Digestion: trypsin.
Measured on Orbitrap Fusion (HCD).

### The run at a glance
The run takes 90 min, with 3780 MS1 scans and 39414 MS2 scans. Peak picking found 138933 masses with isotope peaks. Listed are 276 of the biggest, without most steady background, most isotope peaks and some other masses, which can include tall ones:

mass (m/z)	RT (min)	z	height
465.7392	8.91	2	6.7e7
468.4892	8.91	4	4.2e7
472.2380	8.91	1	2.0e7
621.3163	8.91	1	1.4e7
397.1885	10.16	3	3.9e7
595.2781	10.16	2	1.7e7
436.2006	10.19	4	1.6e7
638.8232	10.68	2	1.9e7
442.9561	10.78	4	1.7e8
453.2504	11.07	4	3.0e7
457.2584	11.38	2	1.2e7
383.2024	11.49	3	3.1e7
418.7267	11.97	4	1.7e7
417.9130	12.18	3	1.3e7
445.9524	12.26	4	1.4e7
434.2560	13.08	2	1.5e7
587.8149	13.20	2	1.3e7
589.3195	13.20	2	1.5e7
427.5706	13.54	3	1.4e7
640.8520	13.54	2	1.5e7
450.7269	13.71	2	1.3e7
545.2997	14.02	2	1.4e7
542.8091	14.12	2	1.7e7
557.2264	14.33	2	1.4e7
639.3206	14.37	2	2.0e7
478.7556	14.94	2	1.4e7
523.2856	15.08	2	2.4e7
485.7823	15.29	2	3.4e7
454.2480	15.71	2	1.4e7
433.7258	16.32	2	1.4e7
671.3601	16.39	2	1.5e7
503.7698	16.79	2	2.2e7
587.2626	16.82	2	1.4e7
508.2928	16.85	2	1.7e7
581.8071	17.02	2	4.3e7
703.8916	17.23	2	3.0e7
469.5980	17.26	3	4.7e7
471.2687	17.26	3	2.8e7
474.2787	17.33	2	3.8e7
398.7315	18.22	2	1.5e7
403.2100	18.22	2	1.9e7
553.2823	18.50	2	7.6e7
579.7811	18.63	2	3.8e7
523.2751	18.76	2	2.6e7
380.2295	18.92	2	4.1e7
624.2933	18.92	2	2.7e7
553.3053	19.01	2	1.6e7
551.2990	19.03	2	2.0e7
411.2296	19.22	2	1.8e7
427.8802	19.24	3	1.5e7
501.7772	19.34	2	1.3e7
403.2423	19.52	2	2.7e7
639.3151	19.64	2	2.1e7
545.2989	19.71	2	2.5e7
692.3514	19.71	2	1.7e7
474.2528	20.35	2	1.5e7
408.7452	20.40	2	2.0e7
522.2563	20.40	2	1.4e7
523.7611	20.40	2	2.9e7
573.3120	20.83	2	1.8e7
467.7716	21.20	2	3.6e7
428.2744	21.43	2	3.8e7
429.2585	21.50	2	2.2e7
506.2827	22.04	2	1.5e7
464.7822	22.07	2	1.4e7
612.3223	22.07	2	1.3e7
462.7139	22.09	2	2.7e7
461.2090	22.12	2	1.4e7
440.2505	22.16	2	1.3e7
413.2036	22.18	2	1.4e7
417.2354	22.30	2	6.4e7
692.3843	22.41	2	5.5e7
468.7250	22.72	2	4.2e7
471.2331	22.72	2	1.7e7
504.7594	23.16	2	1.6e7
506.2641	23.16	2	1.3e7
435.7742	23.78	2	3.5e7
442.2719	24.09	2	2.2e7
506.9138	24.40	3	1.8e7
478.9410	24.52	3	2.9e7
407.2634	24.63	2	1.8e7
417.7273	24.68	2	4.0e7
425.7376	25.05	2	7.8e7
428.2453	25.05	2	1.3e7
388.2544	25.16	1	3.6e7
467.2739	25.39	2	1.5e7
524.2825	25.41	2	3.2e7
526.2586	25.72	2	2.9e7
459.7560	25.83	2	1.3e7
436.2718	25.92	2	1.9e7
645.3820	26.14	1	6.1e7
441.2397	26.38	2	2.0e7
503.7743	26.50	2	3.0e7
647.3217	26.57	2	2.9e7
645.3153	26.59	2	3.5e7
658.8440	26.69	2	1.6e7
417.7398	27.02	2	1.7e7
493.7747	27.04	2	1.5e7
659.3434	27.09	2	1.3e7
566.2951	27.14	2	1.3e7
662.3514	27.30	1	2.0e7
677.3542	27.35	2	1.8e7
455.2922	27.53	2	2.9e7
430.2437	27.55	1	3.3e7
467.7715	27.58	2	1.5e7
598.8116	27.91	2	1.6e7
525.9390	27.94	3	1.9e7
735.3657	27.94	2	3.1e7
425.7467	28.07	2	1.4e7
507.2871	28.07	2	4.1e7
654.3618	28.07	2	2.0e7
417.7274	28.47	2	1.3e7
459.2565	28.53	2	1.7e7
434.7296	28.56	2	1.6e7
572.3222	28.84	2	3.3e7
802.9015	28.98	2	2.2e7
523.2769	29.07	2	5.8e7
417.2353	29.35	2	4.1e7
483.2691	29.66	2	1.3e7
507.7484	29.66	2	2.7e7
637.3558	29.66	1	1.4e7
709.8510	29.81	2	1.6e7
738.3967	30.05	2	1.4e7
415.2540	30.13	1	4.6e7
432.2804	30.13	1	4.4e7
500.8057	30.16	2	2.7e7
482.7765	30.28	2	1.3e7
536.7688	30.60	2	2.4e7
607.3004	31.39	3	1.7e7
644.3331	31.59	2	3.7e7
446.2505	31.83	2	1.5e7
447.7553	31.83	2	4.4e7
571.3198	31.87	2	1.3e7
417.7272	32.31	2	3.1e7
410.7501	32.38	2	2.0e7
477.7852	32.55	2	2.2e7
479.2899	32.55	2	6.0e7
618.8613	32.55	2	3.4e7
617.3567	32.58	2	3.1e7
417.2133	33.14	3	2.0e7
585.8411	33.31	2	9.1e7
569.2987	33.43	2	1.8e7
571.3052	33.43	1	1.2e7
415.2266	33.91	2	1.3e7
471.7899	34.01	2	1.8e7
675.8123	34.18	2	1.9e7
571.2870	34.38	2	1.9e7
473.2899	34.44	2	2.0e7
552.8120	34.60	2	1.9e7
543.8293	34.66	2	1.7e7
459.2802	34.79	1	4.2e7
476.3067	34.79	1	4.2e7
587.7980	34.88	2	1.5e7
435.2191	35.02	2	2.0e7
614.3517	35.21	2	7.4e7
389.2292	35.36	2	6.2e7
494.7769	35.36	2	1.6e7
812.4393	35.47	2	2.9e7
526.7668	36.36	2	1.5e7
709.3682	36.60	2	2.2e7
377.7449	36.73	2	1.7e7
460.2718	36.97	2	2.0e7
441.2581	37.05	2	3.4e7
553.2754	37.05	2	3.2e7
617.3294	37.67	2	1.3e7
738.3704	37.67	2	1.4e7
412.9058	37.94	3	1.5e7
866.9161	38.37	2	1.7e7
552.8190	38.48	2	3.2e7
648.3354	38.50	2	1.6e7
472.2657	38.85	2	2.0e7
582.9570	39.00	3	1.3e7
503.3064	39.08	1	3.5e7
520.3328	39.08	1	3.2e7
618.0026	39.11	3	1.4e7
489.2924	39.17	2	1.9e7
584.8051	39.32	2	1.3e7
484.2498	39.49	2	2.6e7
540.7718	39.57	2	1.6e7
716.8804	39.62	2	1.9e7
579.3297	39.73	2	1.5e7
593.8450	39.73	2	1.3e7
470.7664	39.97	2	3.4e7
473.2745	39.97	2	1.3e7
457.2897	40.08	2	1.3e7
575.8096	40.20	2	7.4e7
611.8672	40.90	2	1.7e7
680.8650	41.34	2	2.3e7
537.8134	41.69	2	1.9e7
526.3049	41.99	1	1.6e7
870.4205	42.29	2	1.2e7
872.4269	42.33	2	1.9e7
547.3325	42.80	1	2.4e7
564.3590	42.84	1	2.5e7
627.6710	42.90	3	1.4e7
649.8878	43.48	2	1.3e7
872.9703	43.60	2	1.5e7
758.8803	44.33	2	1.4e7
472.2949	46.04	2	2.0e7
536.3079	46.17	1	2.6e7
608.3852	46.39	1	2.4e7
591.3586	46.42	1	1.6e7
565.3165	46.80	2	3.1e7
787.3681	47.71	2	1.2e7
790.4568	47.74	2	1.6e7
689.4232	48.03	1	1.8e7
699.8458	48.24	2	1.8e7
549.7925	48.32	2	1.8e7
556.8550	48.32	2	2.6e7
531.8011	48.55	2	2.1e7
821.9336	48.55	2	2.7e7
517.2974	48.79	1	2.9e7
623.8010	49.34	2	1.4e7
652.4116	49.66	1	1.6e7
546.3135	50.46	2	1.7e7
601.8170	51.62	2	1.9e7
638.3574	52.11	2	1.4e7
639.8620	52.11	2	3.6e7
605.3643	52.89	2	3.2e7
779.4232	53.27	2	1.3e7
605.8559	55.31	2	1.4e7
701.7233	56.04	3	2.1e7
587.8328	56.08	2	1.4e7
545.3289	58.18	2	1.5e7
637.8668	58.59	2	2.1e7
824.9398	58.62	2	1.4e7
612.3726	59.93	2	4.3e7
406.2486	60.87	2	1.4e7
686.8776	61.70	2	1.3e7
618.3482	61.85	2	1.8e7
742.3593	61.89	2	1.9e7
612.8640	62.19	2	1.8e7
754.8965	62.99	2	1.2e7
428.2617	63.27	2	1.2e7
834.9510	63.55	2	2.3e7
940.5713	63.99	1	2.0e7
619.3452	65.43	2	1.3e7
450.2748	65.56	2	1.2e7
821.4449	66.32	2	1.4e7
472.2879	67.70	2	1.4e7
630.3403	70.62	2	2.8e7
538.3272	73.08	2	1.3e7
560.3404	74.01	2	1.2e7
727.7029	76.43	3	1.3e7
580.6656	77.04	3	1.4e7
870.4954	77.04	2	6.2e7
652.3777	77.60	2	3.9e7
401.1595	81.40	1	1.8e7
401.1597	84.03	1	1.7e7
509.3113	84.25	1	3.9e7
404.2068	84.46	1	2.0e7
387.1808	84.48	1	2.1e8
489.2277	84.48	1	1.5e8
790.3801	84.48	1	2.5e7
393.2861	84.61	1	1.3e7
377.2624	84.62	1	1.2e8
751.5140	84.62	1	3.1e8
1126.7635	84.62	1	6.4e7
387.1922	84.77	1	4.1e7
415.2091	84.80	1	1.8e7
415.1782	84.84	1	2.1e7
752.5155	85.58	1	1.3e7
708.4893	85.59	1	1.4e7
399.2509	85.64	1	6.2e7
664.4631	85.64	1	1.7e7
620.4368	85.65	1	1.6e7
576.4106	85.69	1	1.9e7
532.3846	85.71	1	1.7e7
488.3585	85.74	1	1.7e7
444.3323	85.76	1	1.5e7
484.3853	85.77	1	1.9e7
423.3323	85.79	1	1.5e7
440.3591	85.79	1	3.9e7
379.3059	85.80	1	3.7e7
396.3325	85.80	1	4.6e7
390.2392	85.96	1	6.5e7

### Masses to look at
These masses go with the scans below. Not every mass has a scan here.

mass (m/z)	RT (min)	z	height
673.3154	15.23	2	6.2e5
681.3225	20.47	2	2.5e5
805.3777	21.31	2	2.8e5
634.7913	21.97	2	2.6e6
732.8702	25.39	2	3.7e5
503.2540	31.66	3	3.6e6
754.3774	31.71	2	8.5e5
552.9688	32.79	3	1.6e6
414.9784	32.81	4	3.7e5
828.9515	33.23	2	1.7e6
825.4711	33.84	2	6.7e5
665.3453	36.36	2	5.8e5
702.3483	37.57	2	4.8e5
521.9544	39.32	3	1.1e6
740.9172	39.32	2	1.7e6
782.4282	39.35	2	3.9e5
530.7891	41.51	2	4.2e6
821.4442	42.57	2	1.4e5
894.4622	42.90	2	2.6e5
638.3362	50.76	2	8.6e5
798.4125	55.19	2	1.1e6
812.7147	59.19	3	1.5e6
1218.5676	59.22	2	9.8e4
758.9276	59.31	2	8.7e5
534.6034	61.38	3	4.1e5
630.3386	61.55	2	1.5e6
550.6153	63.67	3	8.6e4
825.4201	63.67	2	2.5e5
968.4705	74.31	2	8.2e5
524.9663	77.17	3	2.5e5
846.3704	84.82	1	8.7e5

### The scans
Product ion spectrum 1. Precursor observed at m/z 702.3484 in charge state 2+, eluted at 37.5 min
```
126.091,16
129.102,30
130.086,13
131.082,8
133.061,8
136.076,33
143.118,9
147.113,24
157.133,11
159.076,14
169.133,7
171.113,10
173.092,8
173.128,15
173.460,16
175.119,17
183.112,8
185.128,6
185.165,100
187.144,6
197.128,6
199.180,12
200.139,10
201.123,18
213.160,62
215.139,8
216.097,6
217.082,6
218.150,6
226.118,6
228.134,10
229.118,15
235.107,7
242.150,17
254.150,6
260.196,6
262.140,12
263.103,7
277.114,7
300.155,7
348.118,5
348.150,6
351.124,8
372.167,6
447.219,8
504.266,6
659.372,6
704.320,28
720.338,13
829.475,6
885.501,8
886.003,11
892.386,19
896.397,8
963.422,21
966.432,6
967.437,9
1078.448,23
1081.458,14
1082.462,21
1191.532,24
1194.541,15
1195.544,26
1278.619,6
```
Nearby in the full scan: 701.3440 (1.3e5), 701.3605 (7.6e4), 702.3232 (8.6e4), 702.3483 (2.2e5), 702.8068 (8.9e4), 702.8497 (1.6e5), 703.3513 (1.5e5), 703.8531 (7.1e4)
Interpretation: IVIDAGDTDLEDK
Posterior probability: 99%
What each peak is:
mz,ion
185.17,a2
213.16,b2
129.10,y1-H2O
147.11,y1
1191.53,y11
1078.45,y10
963.42,y9
892.39,y8
720.34,y6
130.09,y1-NH3
262.14,y2
300.16,IDA internal
504.27,y4

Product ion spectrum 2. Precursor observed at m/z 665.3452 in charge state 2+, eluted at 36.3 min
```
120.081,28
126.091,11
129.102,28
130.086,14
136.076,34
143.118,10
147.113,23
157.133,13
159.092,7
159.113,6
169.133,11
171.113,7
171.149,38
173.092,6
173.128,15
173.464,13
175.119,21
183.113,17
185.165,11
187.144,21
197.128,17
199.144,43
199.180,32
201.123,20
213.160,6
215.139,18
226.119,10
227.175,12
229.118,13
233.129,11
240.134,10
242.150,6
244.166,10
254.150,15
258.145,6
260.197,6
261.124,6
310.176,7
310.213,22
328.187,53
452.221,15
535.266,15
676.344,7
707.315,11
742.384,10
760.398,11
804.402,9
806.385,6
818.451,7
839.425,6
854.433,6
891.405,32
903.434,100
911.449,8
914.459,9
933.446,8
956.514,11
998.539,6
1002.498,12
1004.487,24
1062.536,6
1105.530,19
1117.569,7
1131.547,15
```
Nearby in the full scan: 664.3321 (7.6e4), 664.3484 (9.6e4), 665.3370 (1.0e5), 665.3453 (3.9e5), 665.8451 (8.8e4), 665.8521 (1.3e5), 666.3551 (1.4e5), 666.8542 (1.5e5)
Interpretation: VVEVPVGDAMTGR
Posterior probability: 99%
What each peak is:
mz,ion
903.43,y9
328.19,b3
199.14,b2
171.15,a2
175.12,y1
535.27,y5
1131.55,y11
452.22,y9++
254.15,PVG internal
1002.50,y10
707.32,y7
310.18,b3-H2O
806.39,y8

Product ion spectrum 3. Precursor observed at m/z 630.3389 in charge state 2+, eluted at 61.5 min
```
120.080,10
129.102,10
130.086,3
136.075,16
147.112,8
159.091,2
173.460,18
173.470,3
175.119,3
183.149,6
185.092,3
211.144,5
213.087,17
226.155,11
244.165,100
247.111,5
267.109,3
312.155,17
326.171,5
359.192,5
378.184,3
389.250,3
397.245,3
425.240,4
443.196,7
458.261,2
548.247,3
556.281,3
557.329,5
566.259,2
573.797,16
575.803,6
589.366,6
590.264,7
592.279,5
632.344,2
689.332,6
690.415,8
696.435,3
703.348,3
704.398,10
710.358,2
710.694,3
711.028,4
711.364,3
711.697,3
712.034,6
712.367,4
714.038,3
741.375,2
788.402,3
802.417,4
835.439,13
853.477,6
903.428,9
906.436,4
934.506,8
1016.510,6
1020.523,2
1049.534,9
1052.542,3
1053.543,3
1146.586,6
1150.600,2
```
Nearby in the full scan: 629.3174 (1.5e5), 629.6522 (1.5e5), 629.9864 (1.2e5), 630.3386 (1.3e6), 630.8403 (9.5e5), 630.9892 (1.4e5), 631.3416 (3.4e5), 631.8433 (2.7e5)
Interpretation: IPDVMFVVDPK
Posterior probability: 99%
What each peak is:
mz,ion
244.17,y2
213.09,PD internal
312.16,PDV internal
573.80,y10++
835.44,y7
226.16,y2-H2O
120.08,immonium F
129.10,y1-H2O
704.40,y6
1049.53,y9
934.51,y8
147.11,y1
590.26,PDVMF internal
443.20,PDVM internal
183.15,a2
689.33,PDVMFV internal
1146.59,y10
1016.51,b9
557.33,y5
326.17,b3
359.19,y3
211.14,b2
425.24,b4
802.42,b7
703.35,b6
397.25,a4
378.18,VMF internal
185.09,PD-CO internal
130.09,y1-NH3
556.28,b5
458.26,y4

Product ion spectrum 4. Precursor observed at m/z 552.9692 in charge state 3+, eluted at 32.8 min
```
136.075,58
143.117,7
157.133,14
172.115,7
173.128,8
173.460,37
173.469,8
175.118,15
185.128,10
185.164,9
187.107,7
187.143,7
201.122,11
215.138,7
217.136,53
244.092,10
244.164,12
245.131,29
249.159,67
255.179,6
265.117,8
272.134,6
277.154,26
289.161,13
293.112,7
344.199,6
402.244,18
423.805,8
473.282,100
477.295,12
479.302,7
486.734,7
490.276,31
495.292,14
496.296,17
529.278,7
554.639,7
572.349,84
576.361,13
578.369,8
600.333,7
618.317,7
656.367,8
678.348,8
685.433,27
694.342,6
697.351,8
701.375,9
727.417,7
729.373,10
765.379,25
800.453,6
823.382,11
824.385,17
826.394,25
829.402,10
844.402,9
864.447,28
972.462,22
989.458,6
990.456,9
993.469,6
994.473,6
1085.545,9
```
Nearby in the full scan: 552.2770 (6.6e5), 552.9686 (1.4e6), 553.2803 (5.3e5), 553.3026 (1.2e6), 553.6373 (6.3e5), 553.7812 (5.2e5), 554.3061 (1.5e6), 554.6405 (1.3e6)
Interpretation: KKDDIEDQLVAINR
Posterior probability: 99%
What each peak is:
mz,ion
473.28,y4
572.35,y5
685.43,y6
826.39,b7-H2O
972.46,b8
402.24,y3
175.12,y1
289.16,y2
729.37,b6
844.40,b7
1085.55,b9
486.73,b8++
529.28,y9++
600.33,b5
272.13,y2-NH3

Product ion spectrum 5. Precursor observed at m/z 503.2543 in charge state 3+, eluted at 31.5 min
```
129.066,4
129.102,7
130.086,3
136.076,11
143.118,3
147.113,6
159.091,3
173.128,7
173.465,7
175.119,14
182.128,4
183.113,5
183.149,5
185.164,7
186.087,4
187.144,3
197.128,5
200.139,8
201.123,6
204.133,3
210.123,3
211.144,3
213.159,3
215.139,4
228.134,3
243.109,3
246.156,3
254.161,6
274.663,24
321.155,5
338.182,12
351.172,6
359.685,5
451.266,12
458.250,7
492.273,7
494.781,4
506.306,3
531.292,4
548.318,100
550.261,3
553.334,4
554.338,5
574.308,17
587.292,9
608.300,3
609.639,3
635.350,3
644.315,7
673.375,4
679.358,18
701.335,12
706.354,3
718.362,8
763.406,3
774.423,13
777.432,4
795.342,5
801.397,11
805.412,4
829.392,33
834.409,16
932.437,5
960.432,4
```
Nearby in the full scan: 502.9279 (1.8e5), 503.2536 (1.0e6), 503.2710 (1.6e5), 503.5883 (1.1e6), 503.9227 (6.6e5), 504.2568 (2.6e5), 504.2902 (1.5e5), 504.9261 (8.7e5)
Interpretation: RPGFEGGQMPLYR
Posterior probability: 99%
What each peak is:
mz,ion
548.32,y4
829.39,b8
274.66,y4++
679.36,y5
175.12,y1
701.34,b7
338.18,y2
451.27,y3
136.08,immonium Y
801.40,a8
587.29,b5
458.25,b4
644.32,b6
351.17,b7++
254.16,b2
932.44,a9
183.15,PL-CO internal
321.16,y2-NH3
531.29,y4-NH3
960.43,b9
186.09,GQ internal
243.11,GGQ internal
211.14,PL internal

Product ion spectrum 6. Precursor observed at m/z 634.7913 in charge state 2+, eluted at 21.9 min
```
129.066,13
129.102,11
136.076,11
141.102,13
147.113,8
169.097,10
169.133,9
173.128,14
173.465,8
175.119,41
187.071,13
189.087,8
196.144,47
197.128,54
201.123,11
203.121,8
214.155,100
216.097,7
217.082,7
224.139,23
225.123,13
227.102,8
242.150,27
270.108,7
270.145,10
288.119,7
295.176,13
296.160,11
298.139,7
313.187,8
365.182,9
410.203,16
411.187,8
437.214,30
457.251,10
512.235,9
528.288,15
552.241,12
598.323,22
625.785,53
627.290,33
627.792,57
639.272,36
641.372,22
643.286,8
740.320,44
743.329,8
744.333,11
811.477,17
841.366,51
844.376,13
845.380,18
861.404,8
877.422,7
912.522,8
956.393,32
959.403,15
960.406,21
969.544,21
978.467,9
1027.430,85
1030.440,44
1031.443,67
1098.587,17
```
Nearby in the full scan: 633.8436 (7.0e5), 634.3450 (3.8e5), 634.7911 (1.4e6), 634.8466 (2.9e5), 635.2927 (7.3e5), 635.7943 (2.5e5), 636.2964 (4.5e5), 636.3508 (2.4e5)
Interpretation: QIADTTSDFDR
Posterior probability: 99%
What each peak is:
mz,ion
214.16,a2
1027.43,y9
625.79,prec-H2O++
841.37,y7
740.32,y6
175.12,y1
639.27,y5
956.39,y8
437.21,y3
242.15,b2
224.14,b2-H2O
410.20,b4-H2O
295.18,b3-H2O
225.12,b2-NH3
187.07,AD internal
552.24,y4
296.16,b3-NH3
512.24,b5-NH3
189.09,TS internal
313.19,b3
411.19,b4-NH3
217.08,DT internal
288.12,ADT internal
270.11,ADT-H2O internal
Further peaks fit a co-eluting peptide: APEGTGIIAGGPAR [z=2] - b2 169.10, b3 298.14, y5 457.25, y6 528.29, y7 641.37, y9 811.48, y10 912.52, y11 969.54, y12 1098.59

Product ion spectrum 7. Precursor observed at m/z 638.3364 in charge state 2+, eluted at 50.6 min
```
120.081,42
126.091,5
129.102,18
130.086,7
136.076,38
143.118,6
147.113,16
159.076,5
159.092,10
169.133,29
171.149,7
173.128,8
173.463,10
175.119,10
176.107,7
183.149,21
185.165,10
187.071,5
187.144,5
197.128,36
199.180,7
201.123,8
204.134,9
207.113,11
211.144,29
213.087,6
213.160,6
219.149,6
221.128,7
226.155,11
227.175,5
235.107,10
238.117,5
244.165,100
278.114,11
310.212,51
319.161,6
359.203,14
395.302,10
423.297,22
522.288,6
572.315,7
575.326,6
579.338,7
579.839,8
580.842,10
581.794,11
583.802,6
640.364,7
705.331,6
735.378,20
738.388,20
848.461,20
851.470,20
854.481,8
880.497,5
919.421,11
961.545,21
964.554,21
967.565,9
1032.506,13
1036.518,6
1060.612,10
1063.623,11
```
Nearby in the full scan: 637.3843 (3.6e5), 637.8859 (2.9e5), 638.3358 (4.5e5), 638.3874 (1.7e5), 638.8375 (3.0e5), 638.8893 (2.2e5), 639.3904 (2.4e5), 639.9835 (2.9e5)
Against scan 3, the neutral mass is about 16.00 Da heavier. Shared peaks include that scan's b2, y1 and y2. Moved by the same mass, divided by the ion's charge: scan 3's b9 to 1032.51, y10++ to 581.79.
Interpretation: IPDVM(ox)FVVDPK
Posterior probability: 90%
What each peak is:
mz,ion
244.17,y2
120.08,immonium F
211.14,b2
183.15,a2
129.10,y1-H2O
147.11,y1
1032.51,b9
581.79,y10++
226.16,y2-H2O
130.09,y1-NH3
705.33,PDVM(ox)FV internal

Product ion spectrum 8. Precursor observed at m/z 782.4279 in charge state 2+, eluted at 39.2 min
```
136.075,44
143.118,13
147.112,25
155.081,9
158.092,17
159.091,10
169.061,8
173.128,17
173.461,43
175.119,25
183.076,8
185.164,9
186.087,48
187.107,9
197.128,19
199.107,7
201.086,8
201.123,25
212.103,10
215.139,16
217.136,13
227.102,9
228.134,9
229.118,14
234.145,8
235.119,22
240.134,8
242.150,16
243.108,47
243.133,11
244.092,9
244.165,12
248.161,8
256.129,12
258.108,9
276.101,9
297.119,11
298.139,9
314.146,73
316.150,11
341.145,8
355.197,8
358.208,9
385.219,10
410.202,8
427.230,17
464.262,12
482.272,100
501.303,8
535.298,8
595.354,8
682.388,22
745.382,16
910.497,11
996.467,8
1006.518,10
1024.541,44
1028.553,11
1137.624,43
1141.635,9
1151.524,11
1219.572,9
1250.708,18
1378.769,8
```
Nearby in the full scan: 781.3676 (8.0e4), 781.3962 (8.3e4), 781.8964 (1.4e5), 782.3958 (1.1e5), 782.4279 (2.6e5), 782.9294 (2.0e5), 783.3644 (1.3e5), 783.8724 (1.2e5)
Interpretation: NAGAIINEVSLPHTK
Posterior probability: 99%
What each peak is:
mz,ion
482.27,y4
314.15,b4
186.09,b2
243.11,b3
1024.54,y9
1137.62,y10
147.11,y1
201.12,SL internal
682.39,y6
235.12,PH internal
1250.71,y11
158.09,a2
173.13,SL-CO internal
427.23,b5
242.15,GAI internal
229.12,EV internal
464.26,y4-H2O
910.50,y8
297.12,b4-NH3
316.15,EVS internal
385.22,y3
298.14,EVS-H2O internal
244.09,NE internal
228.13,IN internal
187.11,VS internal
410.20,b5-NH3
1378.77,y13
595.35,y5
169.06,b2-NH3
248.16,y2

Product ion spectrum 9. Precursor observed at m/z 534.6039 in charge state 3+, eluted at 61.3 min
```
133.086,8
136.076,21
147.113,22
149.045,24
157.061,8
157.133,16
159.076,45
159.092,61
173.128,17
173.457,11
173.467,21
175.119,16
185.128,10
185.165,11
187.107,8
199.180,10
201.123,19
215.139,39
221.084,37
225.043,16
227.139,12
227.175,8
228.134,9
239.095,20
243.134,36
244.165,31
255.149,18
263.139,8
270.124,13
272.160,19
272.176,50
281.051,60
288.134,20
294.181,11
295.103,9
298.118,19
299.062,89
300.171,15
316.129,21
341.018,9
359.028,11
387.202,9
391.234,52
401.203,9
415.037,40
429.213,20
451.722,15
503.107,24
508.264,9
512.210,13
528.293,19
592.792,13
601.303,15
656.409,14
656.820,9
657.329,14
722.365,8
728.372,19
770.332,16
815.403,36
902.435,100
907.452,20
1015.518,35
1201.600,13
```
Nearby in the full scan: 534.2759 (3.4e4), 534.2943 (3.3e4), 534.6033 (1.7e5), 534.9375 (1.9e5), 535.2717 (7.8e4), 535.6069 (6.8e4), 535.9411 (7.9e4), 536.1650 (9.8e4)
Interpretation: SALEWLSSAEHPFK
Posterior probability: 99%
What each peak is:
mz,ion
902.44,y8
159.09,immonium W
391.23,y3
159.08,b2
815.40,y7
1015.52,y9
244.17,a3
147.11,y1
429.21,LEW internal
728.37,y6
272.16,b3
528.29,y4
451.72,y8++
601.30,y10++
657.33,y5
592.79,y10-NH3++
1201.60,y10
294.18,y2
508.26,y9++
656.82,y11-H2O++
387.20,WLS internal
401.20,b4
722.37,y12++

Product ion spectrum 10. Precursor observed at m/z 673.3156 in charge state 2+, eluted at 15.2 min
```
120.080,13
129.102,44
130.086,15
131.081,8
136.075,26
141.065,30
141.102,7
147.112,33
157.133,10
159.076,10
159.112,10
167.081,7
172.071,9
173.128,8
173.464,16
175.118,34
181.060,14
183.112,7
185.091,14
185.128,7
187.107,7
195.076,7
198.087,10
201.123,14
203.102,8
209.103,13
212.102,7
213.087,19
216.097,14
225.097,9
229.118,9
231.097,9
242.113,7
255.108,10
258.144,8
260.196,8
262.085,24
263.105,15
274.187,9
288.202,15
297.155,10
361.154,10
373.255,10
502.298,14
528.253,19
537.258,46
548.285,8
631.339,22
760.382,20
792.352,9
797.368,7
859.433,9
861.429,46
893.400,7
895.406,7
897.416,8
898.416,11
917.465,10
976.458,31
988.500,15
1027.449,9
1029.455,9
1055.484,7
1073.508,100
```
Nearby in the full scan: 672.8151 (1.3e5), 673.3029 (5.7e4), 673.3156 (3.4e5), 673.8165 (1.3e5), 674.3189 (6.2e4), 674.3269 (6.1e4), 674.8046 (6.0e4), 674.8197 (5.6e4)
Interpretation: GTNPDTEEEVVR
Posterior probability: 99%
What each peak is:
mz,ion
1073.51,y9
537.26,y9++
861.43,y7
175.12,y1
976.46,y8
141.07,b2-H2O
631.34,y5
760.38,y6
213.09,PD internal
528.25,y9-H2O++
201.12,EV-CO internal
216.10,TN internal
502.30,y4
185.09,PD-CO internal
198.09,TN-H2O internal
255.11,b3-H2O
373.26,y3
159.08,b2
274.19,y2
229.12,EV internal
231.10,TE internal
203.10,TE-CO internal
131.08,a2
212.10,NP internal

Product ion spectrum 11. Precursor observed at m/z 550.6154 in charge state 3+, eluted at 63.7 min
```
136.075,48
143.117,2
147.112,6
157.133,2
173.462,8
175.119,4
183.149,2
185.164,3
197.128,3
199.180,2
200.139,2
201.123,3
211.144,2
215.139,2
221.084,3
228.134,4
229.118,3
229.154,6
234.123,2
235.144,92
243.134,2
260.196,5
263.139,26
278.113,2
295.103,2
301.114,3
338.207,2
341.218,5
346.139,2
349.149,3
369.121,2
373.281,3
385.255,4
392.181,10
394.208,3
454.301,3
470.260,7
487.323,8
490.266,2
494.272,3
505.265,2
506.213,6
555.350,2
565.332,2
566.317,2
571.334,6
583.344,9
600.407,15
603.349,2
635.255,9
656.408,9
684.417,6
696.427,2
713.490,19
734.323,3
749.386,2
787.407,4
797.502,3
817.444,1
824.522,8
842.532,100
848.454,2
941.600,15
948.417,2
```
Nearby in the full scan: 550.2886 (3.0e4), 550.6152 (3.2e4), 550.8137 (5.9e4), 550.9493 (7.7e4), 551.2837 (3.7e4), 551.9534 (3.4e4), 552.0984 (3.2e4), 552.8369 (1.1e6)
Interpretation: IVYNLVDVVEGNC(cam)R
Posterior probability: 99%
What each peak is:
mz,ion
136.08,immonium Y
635.26,y5
506.21,y4
175.12,y1
185.16,a2
734.32,y6
490.27,b4
603.35,b5
948.42,y8
817.44,b7

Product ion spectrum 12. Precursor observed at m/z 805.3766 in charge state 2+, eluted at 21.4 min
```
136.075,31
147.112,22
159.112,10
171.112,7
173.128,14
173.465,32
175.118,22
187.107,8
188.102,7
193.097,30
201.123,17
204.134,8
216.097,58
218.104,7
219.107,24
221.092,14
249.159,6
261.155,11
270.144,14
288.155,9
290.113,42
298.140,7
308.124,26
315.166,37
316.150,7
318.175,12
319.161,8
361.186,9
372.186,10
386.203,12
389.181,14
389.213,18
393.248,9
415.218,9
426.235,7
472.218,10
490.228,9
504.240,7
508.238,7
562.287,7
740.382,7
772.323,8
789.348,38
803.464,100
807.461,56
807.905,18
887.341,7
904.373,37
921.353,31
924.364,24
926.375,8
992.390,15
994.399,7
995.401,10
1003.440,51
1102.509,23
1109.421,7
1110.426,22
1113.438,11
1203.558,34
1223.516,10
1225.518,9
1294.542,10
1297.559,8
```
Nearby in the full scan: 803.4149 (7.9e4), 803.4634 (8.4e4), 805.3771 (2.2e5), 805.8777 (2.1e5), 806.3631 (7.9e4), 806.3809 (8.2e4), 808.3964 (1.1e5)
Interpretation: no reliable match

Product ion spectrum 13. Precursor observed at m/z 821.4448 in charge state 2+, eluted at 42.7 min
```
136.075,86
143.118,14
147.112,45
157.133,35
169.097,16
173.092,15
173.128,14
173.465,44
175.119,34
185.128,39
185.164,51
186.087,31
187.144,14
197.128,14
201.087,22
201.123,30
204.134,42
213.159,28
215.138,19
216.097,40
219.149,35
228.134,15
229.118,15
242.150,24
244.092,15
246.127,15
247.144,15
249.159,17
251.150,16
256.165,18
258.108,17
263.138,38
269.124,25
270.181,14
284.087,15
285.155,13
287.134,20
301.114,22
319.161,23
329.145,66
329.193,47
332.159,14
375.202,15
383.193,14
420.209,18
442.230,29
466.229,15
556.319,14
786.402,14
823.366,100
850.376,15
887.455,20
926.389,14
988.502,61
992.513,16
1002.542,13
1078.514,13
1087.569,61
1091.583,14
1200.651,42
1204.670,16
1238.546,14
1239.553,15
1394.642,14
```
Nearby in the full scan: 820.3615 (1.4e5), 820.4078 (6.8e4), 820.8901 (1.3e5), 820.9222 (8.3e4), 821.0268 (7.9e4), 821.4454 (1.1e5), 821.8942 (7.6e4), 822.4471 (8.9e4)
Interpretation: AEQILVTTTENIPGR
Posterior probability: 99%
What each peak is:
mz,ion
329.15,b3
1087.57,y10
988.50,y9
329.19,y3
1200.65,y11
175.12,y1
442.23,b4
201.09,b2
887.46,y8
173.09,a2
556.32,y5
786.40,y7

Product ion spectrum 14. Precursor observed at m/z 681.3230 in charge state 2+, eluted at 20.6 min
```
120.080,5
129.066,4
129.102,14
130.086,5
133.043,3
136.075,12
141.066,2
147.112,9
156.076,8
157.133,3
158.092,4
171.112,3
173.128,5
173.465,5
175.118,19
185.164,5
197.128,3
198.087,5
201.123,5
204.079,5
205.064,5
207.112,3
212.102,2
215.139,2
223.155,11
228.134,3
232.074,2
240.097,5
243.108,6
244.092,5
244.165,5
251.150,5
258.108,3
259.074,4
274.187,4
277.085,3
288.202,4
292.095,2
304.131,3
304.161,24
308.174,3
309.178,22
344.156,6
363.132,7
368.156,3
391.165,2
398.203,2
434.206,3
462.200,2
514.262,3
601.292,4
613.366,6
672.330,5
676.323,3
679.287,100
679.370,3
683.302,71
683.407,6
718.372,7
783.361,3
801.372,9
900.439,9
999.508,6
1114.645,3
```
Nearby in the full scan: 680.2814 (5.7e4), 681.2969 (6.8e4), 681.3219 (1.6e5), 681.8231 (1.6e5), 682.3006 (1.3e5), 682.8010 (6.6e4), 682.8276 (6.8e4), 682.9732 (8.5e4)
Interpretation: ASGM(ox)VVEASGLTSH
Posterior probability: 90%
What each peak is:
mz,ion
900.44,y9
801.37,y8
156.08,y1
363.13,b4
243.11,y2
344.16,y3
999.51,y10
198.09,b3-H2O
672.33,y7
601.29,y6
434.21,a5
783.36,y8-H2O
514.26,y5
141.07,b2-H2O
462.20,b5
398.20,b5-CH4SO

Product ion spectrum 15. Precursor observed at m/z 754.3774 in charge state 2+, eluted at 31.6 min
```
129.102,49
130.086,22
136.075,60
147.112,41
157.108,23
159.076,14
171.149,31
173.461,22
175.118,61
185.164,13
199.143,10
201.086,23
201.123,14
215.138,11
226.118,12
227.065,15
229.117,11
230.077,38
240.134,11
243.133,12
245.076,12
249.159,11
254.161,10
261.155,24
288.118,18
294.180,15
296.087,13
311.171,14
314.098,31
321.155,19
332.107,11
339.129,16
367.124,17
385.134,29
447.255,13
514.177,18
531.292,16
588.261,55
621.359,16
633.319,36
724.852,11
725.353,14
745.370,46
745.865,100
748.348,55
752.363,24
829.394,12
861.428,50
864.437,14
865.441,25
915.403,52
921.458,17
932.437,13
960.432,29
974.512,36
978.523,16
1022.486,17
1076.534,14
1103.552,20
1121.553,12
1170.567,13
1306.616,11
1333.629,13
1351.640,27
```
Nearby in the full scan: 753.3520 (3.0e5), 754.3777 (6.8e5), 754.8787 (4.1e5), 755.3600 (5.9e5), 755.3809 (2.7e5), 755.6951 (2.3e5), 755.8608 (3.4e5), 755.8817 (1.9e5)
The same neutral mass as scan 5, in a different charge state and at about the same time. Recurring here: scan 5's b2, b8, b9 and y1.
Interpretation: RPGFEGGQMPLYR
Posterior probability: 99%
What each peak is:
mz,ion
745.87,prec-NH3++
175.12,y1
136.08,immonium Y
745.37,prec-H2O++
960.43,b9
1351.64,y12
157.11,y1-H2O
321.16,y2-NH3
921.46,y8
531.29,y4-NH3
864.44,y7
1170.57,b11
932.44,a9
1333.63,b12
829.39,b8
254.16,b2

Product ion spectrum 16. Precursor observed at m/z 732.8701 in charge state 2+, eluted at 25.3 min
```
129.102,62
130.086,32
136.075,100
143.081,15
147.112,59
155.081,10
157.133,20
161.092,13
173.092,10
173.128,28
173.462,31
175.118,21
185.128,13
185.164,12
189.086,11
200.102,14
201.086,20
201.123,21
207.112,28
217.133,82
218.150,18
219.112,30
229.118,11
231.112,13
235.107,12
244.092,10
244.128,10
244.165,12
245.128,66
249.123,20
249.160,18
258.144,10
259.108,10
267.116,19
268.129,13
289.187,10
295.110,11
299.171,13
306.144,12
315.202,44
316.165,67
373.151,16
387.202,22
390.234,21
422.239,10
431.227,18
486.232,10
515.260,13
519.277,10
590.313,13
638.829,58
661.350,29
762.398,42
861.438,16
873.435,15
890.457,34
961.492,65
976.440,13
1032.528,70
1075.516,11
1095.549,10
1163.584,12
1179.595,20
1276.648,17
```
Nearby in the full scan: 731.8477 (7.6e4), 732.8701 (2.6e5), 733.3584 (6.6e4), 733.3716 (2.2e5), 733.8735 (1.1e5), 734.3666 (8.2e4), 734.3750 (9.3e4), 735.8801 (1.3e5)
Interpretation: STPFAAQTAAETAAK
Posterior probability: 99%
What each peak is:
mz,ion
1032.53,y11
316.17,PFA internal
961.49,y10
129.10,y1-H2O
147.11,y1
638.83,y13++
762.40,y8
890.46,y9
130.09,y1-NH3
661.35,y7
387.20,PFAA internal
201.12,y2-NH3
390.23,y4
1179.60,y12
218.15,y2
1276.65,y13
873.44,y9-NH3
161.09,a2
268.13,b3-H2O
515.26,PFAAQ internal
590.31,y6
189.09,b2
244.13,TAA internal
258.14,a3
289.19,y3
519.28,y5
486.23,b5-H2O

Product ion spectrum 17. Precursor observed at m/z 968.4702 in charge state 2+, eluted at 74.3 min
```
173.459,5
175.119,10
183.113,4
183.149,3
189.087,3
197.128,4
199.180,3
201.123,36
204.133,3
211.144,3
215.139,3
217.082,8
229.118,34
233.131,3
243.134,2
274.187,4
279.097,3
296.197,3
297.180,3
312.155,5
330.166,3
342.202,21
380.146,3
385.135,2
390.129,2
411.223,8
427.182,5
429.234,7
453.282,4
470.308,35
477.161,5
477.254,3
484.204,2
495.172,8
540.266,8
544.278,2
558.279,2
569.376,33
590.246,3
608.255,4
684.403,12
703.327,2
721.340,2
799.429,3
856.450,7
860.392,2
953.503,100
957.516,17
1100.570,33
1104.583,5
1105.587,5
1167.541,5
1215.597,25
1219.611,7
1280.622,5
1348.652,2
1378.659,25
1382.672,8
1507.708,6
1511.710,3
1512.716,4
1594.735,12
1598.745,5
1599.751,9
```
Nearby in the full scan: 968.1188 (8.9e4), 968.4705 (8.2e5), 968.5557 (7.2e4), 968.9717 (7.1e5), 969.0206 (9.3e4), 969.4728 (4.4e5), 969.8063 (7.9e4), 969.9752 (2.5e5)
Interpretation: DLLSEYDFPGDDVPVVR
Posterior probability: 99%
What each peak is:
mz,ion
953.50,y9
201.12,a2
470.31,y4
229.12,b2
569.38,y5
1100.57,y10
1215.60,y11
1378.66,y12
342.20,b3
684.40,y6
1594.74,y14
175.12,y1
411.22,b4-H2O
217.08,SE internal
495.17,SEYD internal
540.27,b5-H2O
429.23,b4
856.45,y8
1507.71,y13
427.18,DDVP internal
312.16,DVP internal
197.13,VP internal
453.28,y4-NH3
274.19,y2
380.15,SEY internal
279.10,YD internal
799.43,y7
296.20,VPV internal
189.09,SE-CO internal
477.25,y9++
330.17,LSE internal
385.14,PGDD internal
558.28,b5
721.34,b6
484.20,PGDDV internal
703.33,b6-H2O

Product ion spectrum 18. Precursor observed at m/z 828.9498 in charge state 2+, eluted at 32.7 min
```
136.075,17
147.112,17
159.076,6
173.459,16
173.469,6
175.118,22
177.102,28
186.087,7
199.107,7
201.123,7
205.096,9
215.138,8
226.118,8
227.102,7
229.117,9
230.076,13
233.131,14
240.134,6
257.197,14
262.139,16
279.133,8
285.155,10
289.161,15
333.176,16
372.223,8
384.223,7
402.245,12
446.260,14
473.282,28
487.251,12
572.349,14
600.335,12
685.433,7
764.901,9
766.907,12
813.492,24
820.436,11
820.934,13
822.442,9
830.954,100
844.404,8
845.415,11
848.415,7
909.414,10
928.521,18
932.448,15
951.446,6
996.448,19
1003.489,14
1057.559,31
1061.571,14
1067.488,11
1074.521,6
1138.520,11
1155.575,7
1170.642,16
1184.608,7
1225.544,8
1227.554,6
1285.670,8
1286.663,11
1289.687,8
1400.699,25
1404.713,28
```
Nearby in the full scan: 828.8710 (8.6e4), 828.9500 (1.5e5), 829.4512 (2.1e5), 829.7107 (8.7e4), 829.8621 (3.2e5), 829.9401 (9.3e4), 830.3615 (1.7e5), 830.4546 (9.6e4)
The same neutral mass as scan 4, at another charge and at about the same time. Shared peaks include that scan's b5, b7, y1, y2, y3, y4, y5 and y6.
Interpretation: KKDDIEDQLVAINR
Posterior probability: 99%
What each peak is:
mz,ion
1057.56,y9
473.28,y4
1400.70,y12
813.49,y7
175.12,y1
928.52,y8
1170.64,y10
289.16,y2
257.20,b2
572.35,y5
820.93,prec-NH3++ M+1
487.25,b4
600.34,b5
402.25,y3
820.44,prec-NH3++
1286.66,y11 M+1
764.90,y13++
844.40,b7
1285.67,y11
372.22,b3
685.43,y6
1184.61,b10

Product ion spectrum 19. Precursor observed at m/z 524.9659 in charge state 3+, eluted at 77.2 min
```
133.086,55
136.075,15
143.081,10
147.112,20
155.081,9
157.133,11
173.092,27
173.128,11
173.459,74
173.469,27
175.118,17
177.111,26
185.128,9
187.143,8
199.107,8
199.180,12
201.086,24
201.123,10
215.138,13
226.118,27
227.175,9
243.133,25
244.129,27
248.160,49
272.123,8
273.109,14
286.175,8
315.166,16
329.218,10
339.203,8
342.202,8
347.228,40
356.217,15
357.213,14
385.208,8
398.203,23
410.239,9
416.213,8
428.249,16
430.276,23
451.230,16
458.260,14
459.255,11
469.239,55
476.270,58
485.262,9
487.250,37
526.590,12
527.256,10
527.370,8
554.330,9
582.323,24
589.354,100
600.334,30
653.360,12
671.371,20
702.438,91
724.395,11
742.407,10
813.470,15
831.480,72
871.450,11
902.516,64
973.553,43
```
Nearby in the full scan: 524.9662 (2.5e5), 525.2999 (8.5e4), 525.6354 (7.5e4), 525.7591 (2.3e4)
Interpretation: unidentified

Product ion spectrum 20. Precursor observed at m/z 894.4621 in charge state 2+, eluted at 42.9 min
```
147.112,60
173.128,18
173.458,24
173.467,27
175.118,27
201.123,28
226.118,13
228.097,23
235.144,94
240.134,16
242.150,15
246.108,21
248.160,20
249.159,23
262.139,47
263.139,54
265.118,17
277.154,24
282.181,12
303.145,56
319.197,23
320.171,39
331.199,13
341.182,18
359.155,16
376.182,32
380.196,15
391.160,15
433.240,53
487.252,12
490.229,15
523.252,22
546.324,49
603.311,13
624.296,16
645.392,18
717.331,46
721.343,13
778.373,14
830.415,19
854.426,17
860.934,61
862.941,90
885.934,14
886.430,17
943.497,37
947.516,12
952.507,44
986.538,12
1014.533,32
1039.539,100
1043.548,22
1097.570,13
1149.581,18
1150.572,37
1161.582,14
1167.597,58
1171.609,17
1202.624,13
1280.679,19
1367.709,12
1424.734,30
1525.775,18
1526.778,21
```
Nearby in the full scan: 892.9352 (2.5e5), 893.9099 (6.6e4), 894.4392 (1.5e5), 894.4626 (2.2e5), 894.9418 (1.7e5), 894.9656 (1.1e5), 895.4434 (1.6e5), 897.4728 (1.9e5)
Interpretation: VYTGSLQSGSYVLNATK
Posterior probability: 99%
What each peak is:
mz,ion
1039.54,y10
235.14,a2
147.11,y1
1167.60,y11
263.14,b2
433.24,y4
546.32,y5
952.51,y9
1150.57,y11-NH3
1424.73,y14
201.12,SL internal
319.20,y3
228.10,TGS-H2O internal
1526.78,y15 M+1
246.11,TGS internal
248.16,y2
1280.68,y12
1149.58,y11-H2O
173.13,SL-CO internal
1525.78,y15
645.39,y6
265.12,YT internal
242.15,LQ internal
490.23,b5-H2O
603.31,b6-H2O
1367.71,y13
Further peaks fit a co-eluting peptide: YRPNADIIAM(ox)TFNDK [z=2] - y2 262.14, b2 320.17, y3 376.18, y4 523.25, y5 624.30, b6 717.33, b7 830.42, b8 943.50, b9 1014.53

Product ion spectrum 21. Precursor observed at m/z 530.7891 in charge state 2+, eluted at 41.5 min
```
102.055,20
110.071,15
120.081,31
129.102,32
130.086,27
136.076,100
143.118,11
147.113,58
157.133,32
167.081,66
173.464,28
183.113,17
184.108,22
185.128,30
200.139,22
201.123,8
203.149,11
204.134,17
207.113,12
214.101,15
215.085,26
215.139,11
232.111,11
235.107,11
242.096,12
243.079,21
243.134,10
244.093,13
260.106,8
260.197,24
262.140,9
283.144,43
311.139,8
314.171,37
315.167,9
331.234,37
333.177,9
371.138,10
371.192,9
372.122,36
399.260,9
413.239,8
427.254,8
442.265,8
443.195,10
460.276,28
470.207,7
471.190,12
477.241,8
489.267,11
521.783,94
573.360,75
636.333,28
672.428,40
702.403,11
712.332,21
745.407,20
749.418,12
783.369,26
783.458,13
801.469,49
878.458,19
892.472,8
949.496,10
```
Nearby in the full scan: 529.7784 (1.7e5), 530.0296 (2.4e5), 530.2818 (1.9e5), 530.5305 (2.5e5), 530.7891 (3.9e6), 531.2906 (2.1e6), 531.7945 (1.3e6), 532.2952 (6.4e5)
Interpretation: QMEIAEVLK
Posterior probability: 60%
Alternatives: VC(cam)VVEVDIK (confidence 10%)
What each peak is (best match):
mz,ion
521.78,prec-H2O++
147.11,y1
801.47,y7
672.43,y6
314.17,EIA internal
372.12,b3-NH3
129.10,y1-H2O
130.09,y1-NH3
783.37,b7-H2O
260.20,y2
243.08,b2-NH3
102.06,immonium E
783.46,y7-H2O
242.10,b2-H2O
232.11,a2
371.14,b3-H2O
413.24,IAEV internal
260.11,b2

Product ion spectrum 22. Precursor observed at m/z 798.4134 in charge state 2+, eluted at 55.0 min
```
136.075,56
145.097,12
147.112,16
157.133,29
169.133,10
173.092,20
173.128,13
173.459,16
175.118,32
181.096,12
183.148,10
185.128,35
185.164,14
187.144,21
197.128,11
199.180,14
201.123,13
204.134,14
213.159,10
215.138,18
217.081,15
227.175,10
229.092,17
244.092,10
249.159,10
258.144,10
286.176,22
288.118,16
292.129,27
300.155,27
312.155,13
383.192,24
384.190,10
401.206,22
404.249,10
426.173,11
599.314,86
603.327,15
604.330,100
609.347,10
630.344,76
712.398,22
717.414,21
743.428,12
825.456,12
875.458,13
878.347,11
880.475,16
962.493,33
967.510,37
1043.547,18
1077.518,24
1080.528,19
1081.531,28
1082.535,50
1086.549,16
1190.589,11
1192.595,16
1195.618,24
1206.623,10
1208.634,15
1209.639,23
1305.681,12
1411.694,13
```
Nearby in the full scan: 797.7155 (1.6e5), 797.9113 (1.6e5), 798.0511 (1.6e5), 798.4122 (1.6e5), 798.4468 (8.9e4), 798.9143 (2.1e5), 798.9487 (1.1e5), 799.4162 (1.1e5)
Interpretation: not identified

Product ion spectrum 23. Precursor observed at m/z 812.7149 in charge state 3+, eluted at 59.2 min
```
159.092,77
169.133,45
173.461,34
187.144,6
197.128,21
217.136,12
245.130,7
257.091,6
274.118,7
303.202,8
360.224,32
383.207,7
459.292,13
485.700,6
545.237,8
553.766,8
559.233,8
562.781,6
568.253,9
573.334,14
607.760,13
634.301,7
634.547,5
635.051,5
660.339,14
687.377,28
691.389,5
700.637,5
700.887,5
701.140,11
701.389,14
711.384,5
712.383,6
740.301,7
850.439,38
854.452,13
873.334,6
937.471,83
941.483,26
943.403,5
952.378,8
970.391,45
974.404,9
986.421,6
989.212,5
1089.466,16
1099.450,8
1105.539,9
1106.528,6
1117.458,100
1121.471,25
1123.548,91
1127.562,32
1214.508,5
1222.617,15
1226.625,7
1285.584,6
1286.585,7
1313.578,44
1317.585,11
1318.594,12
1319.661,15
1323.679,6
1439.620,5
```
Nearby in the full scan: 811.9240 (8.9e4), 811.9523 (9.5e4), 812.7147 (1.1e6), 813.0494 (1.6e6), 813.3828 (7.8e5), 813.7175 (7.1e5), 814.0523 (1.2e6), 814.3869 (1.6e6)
Interpretation: MLGEHGDTEFPVWSYNNVGGVK
Posterior probability: 99%
What each peak is:
mz,ion
1117.46,b10
1123.55,y10
937.47,y9
159.09,immonium W
169.13,PV-CO internal
970.39,b9
1313.58,b12
850.44,y8
360.22,y4
687.38,y7
197.13,PV internal
1089.47,a10
1319.66,y12
1222.62,y11
660.34,y12++
573.33,y6
607.76,b11++
459.29,y5
217.14,a2
568.25,b5
1105.54,y10-H2O
559.23,b10++
303.20,y3
952.38,b9-H2O
1099.45,b10-H2O
553.77,y10-NH3++
1286.59,a12 M+1
245.13,b2
740.30,b7
383.21,PVW internal
274.12,WS internal
1285.58,a12
485.70,b9++
1106.53,y10-NH3
1214.51,b11

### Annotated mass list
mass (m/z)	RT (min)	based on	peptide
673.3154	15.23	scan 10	GTNPDTEEEVVR
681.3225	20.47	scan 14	ASGM(ox)VVEASGLTSH
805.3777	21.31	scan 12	unknown
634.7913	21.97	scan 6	QIADTTSDFDR
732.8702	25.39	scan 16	STPFAAQTAAETAAK
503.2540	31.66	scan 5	RPGFEGGQMPLYR
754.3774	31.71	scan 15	RPGFEGGQMPLYR
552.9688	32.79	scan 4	KKDDIEDQLVAINR
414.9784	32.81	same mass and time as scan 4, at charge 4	KKDDIEDQLVAINR
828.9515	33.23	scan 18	KKDDIEDQLVAINR
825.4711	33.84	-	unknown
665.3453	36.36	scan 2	VVEVPVGDAMTGR
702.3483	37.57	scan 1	IVIDAGDTDLEDK
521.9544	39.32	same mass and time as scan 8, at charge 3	NAGAIINEVSLPHTK
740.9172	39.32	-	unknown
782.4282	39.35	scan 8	NAGAIINEVSLPHTK
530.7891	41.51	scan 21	QMEIAEVLK (uncertain)
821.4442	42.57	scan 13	AEQILVTTTENIPGR
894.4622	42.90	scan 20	VYTGSLQSGSYVLNATK
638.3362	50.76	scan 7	IPDVM(ox)FVVDPK
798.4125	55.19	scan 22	unknown
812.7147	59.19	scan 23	MLGEHGDTEFPVWSYNNVGGVK
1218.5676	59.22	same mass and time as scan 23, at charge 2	MLGEHGDTEFPVWSYNNVGGVK
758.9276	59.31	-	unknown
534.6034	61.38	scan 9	SALEWLSSAEHPFK
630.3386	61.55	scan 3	IPDVMFVVDPK
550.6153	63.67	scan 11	IVYNLVDVVEGNC(cam)R
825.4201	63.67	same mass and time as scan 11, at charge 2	IVYNLVDVVEGNC(cam)R
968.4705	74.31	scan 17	DLLSEYDFPGDDVPVVR
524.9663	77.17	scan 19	unknown
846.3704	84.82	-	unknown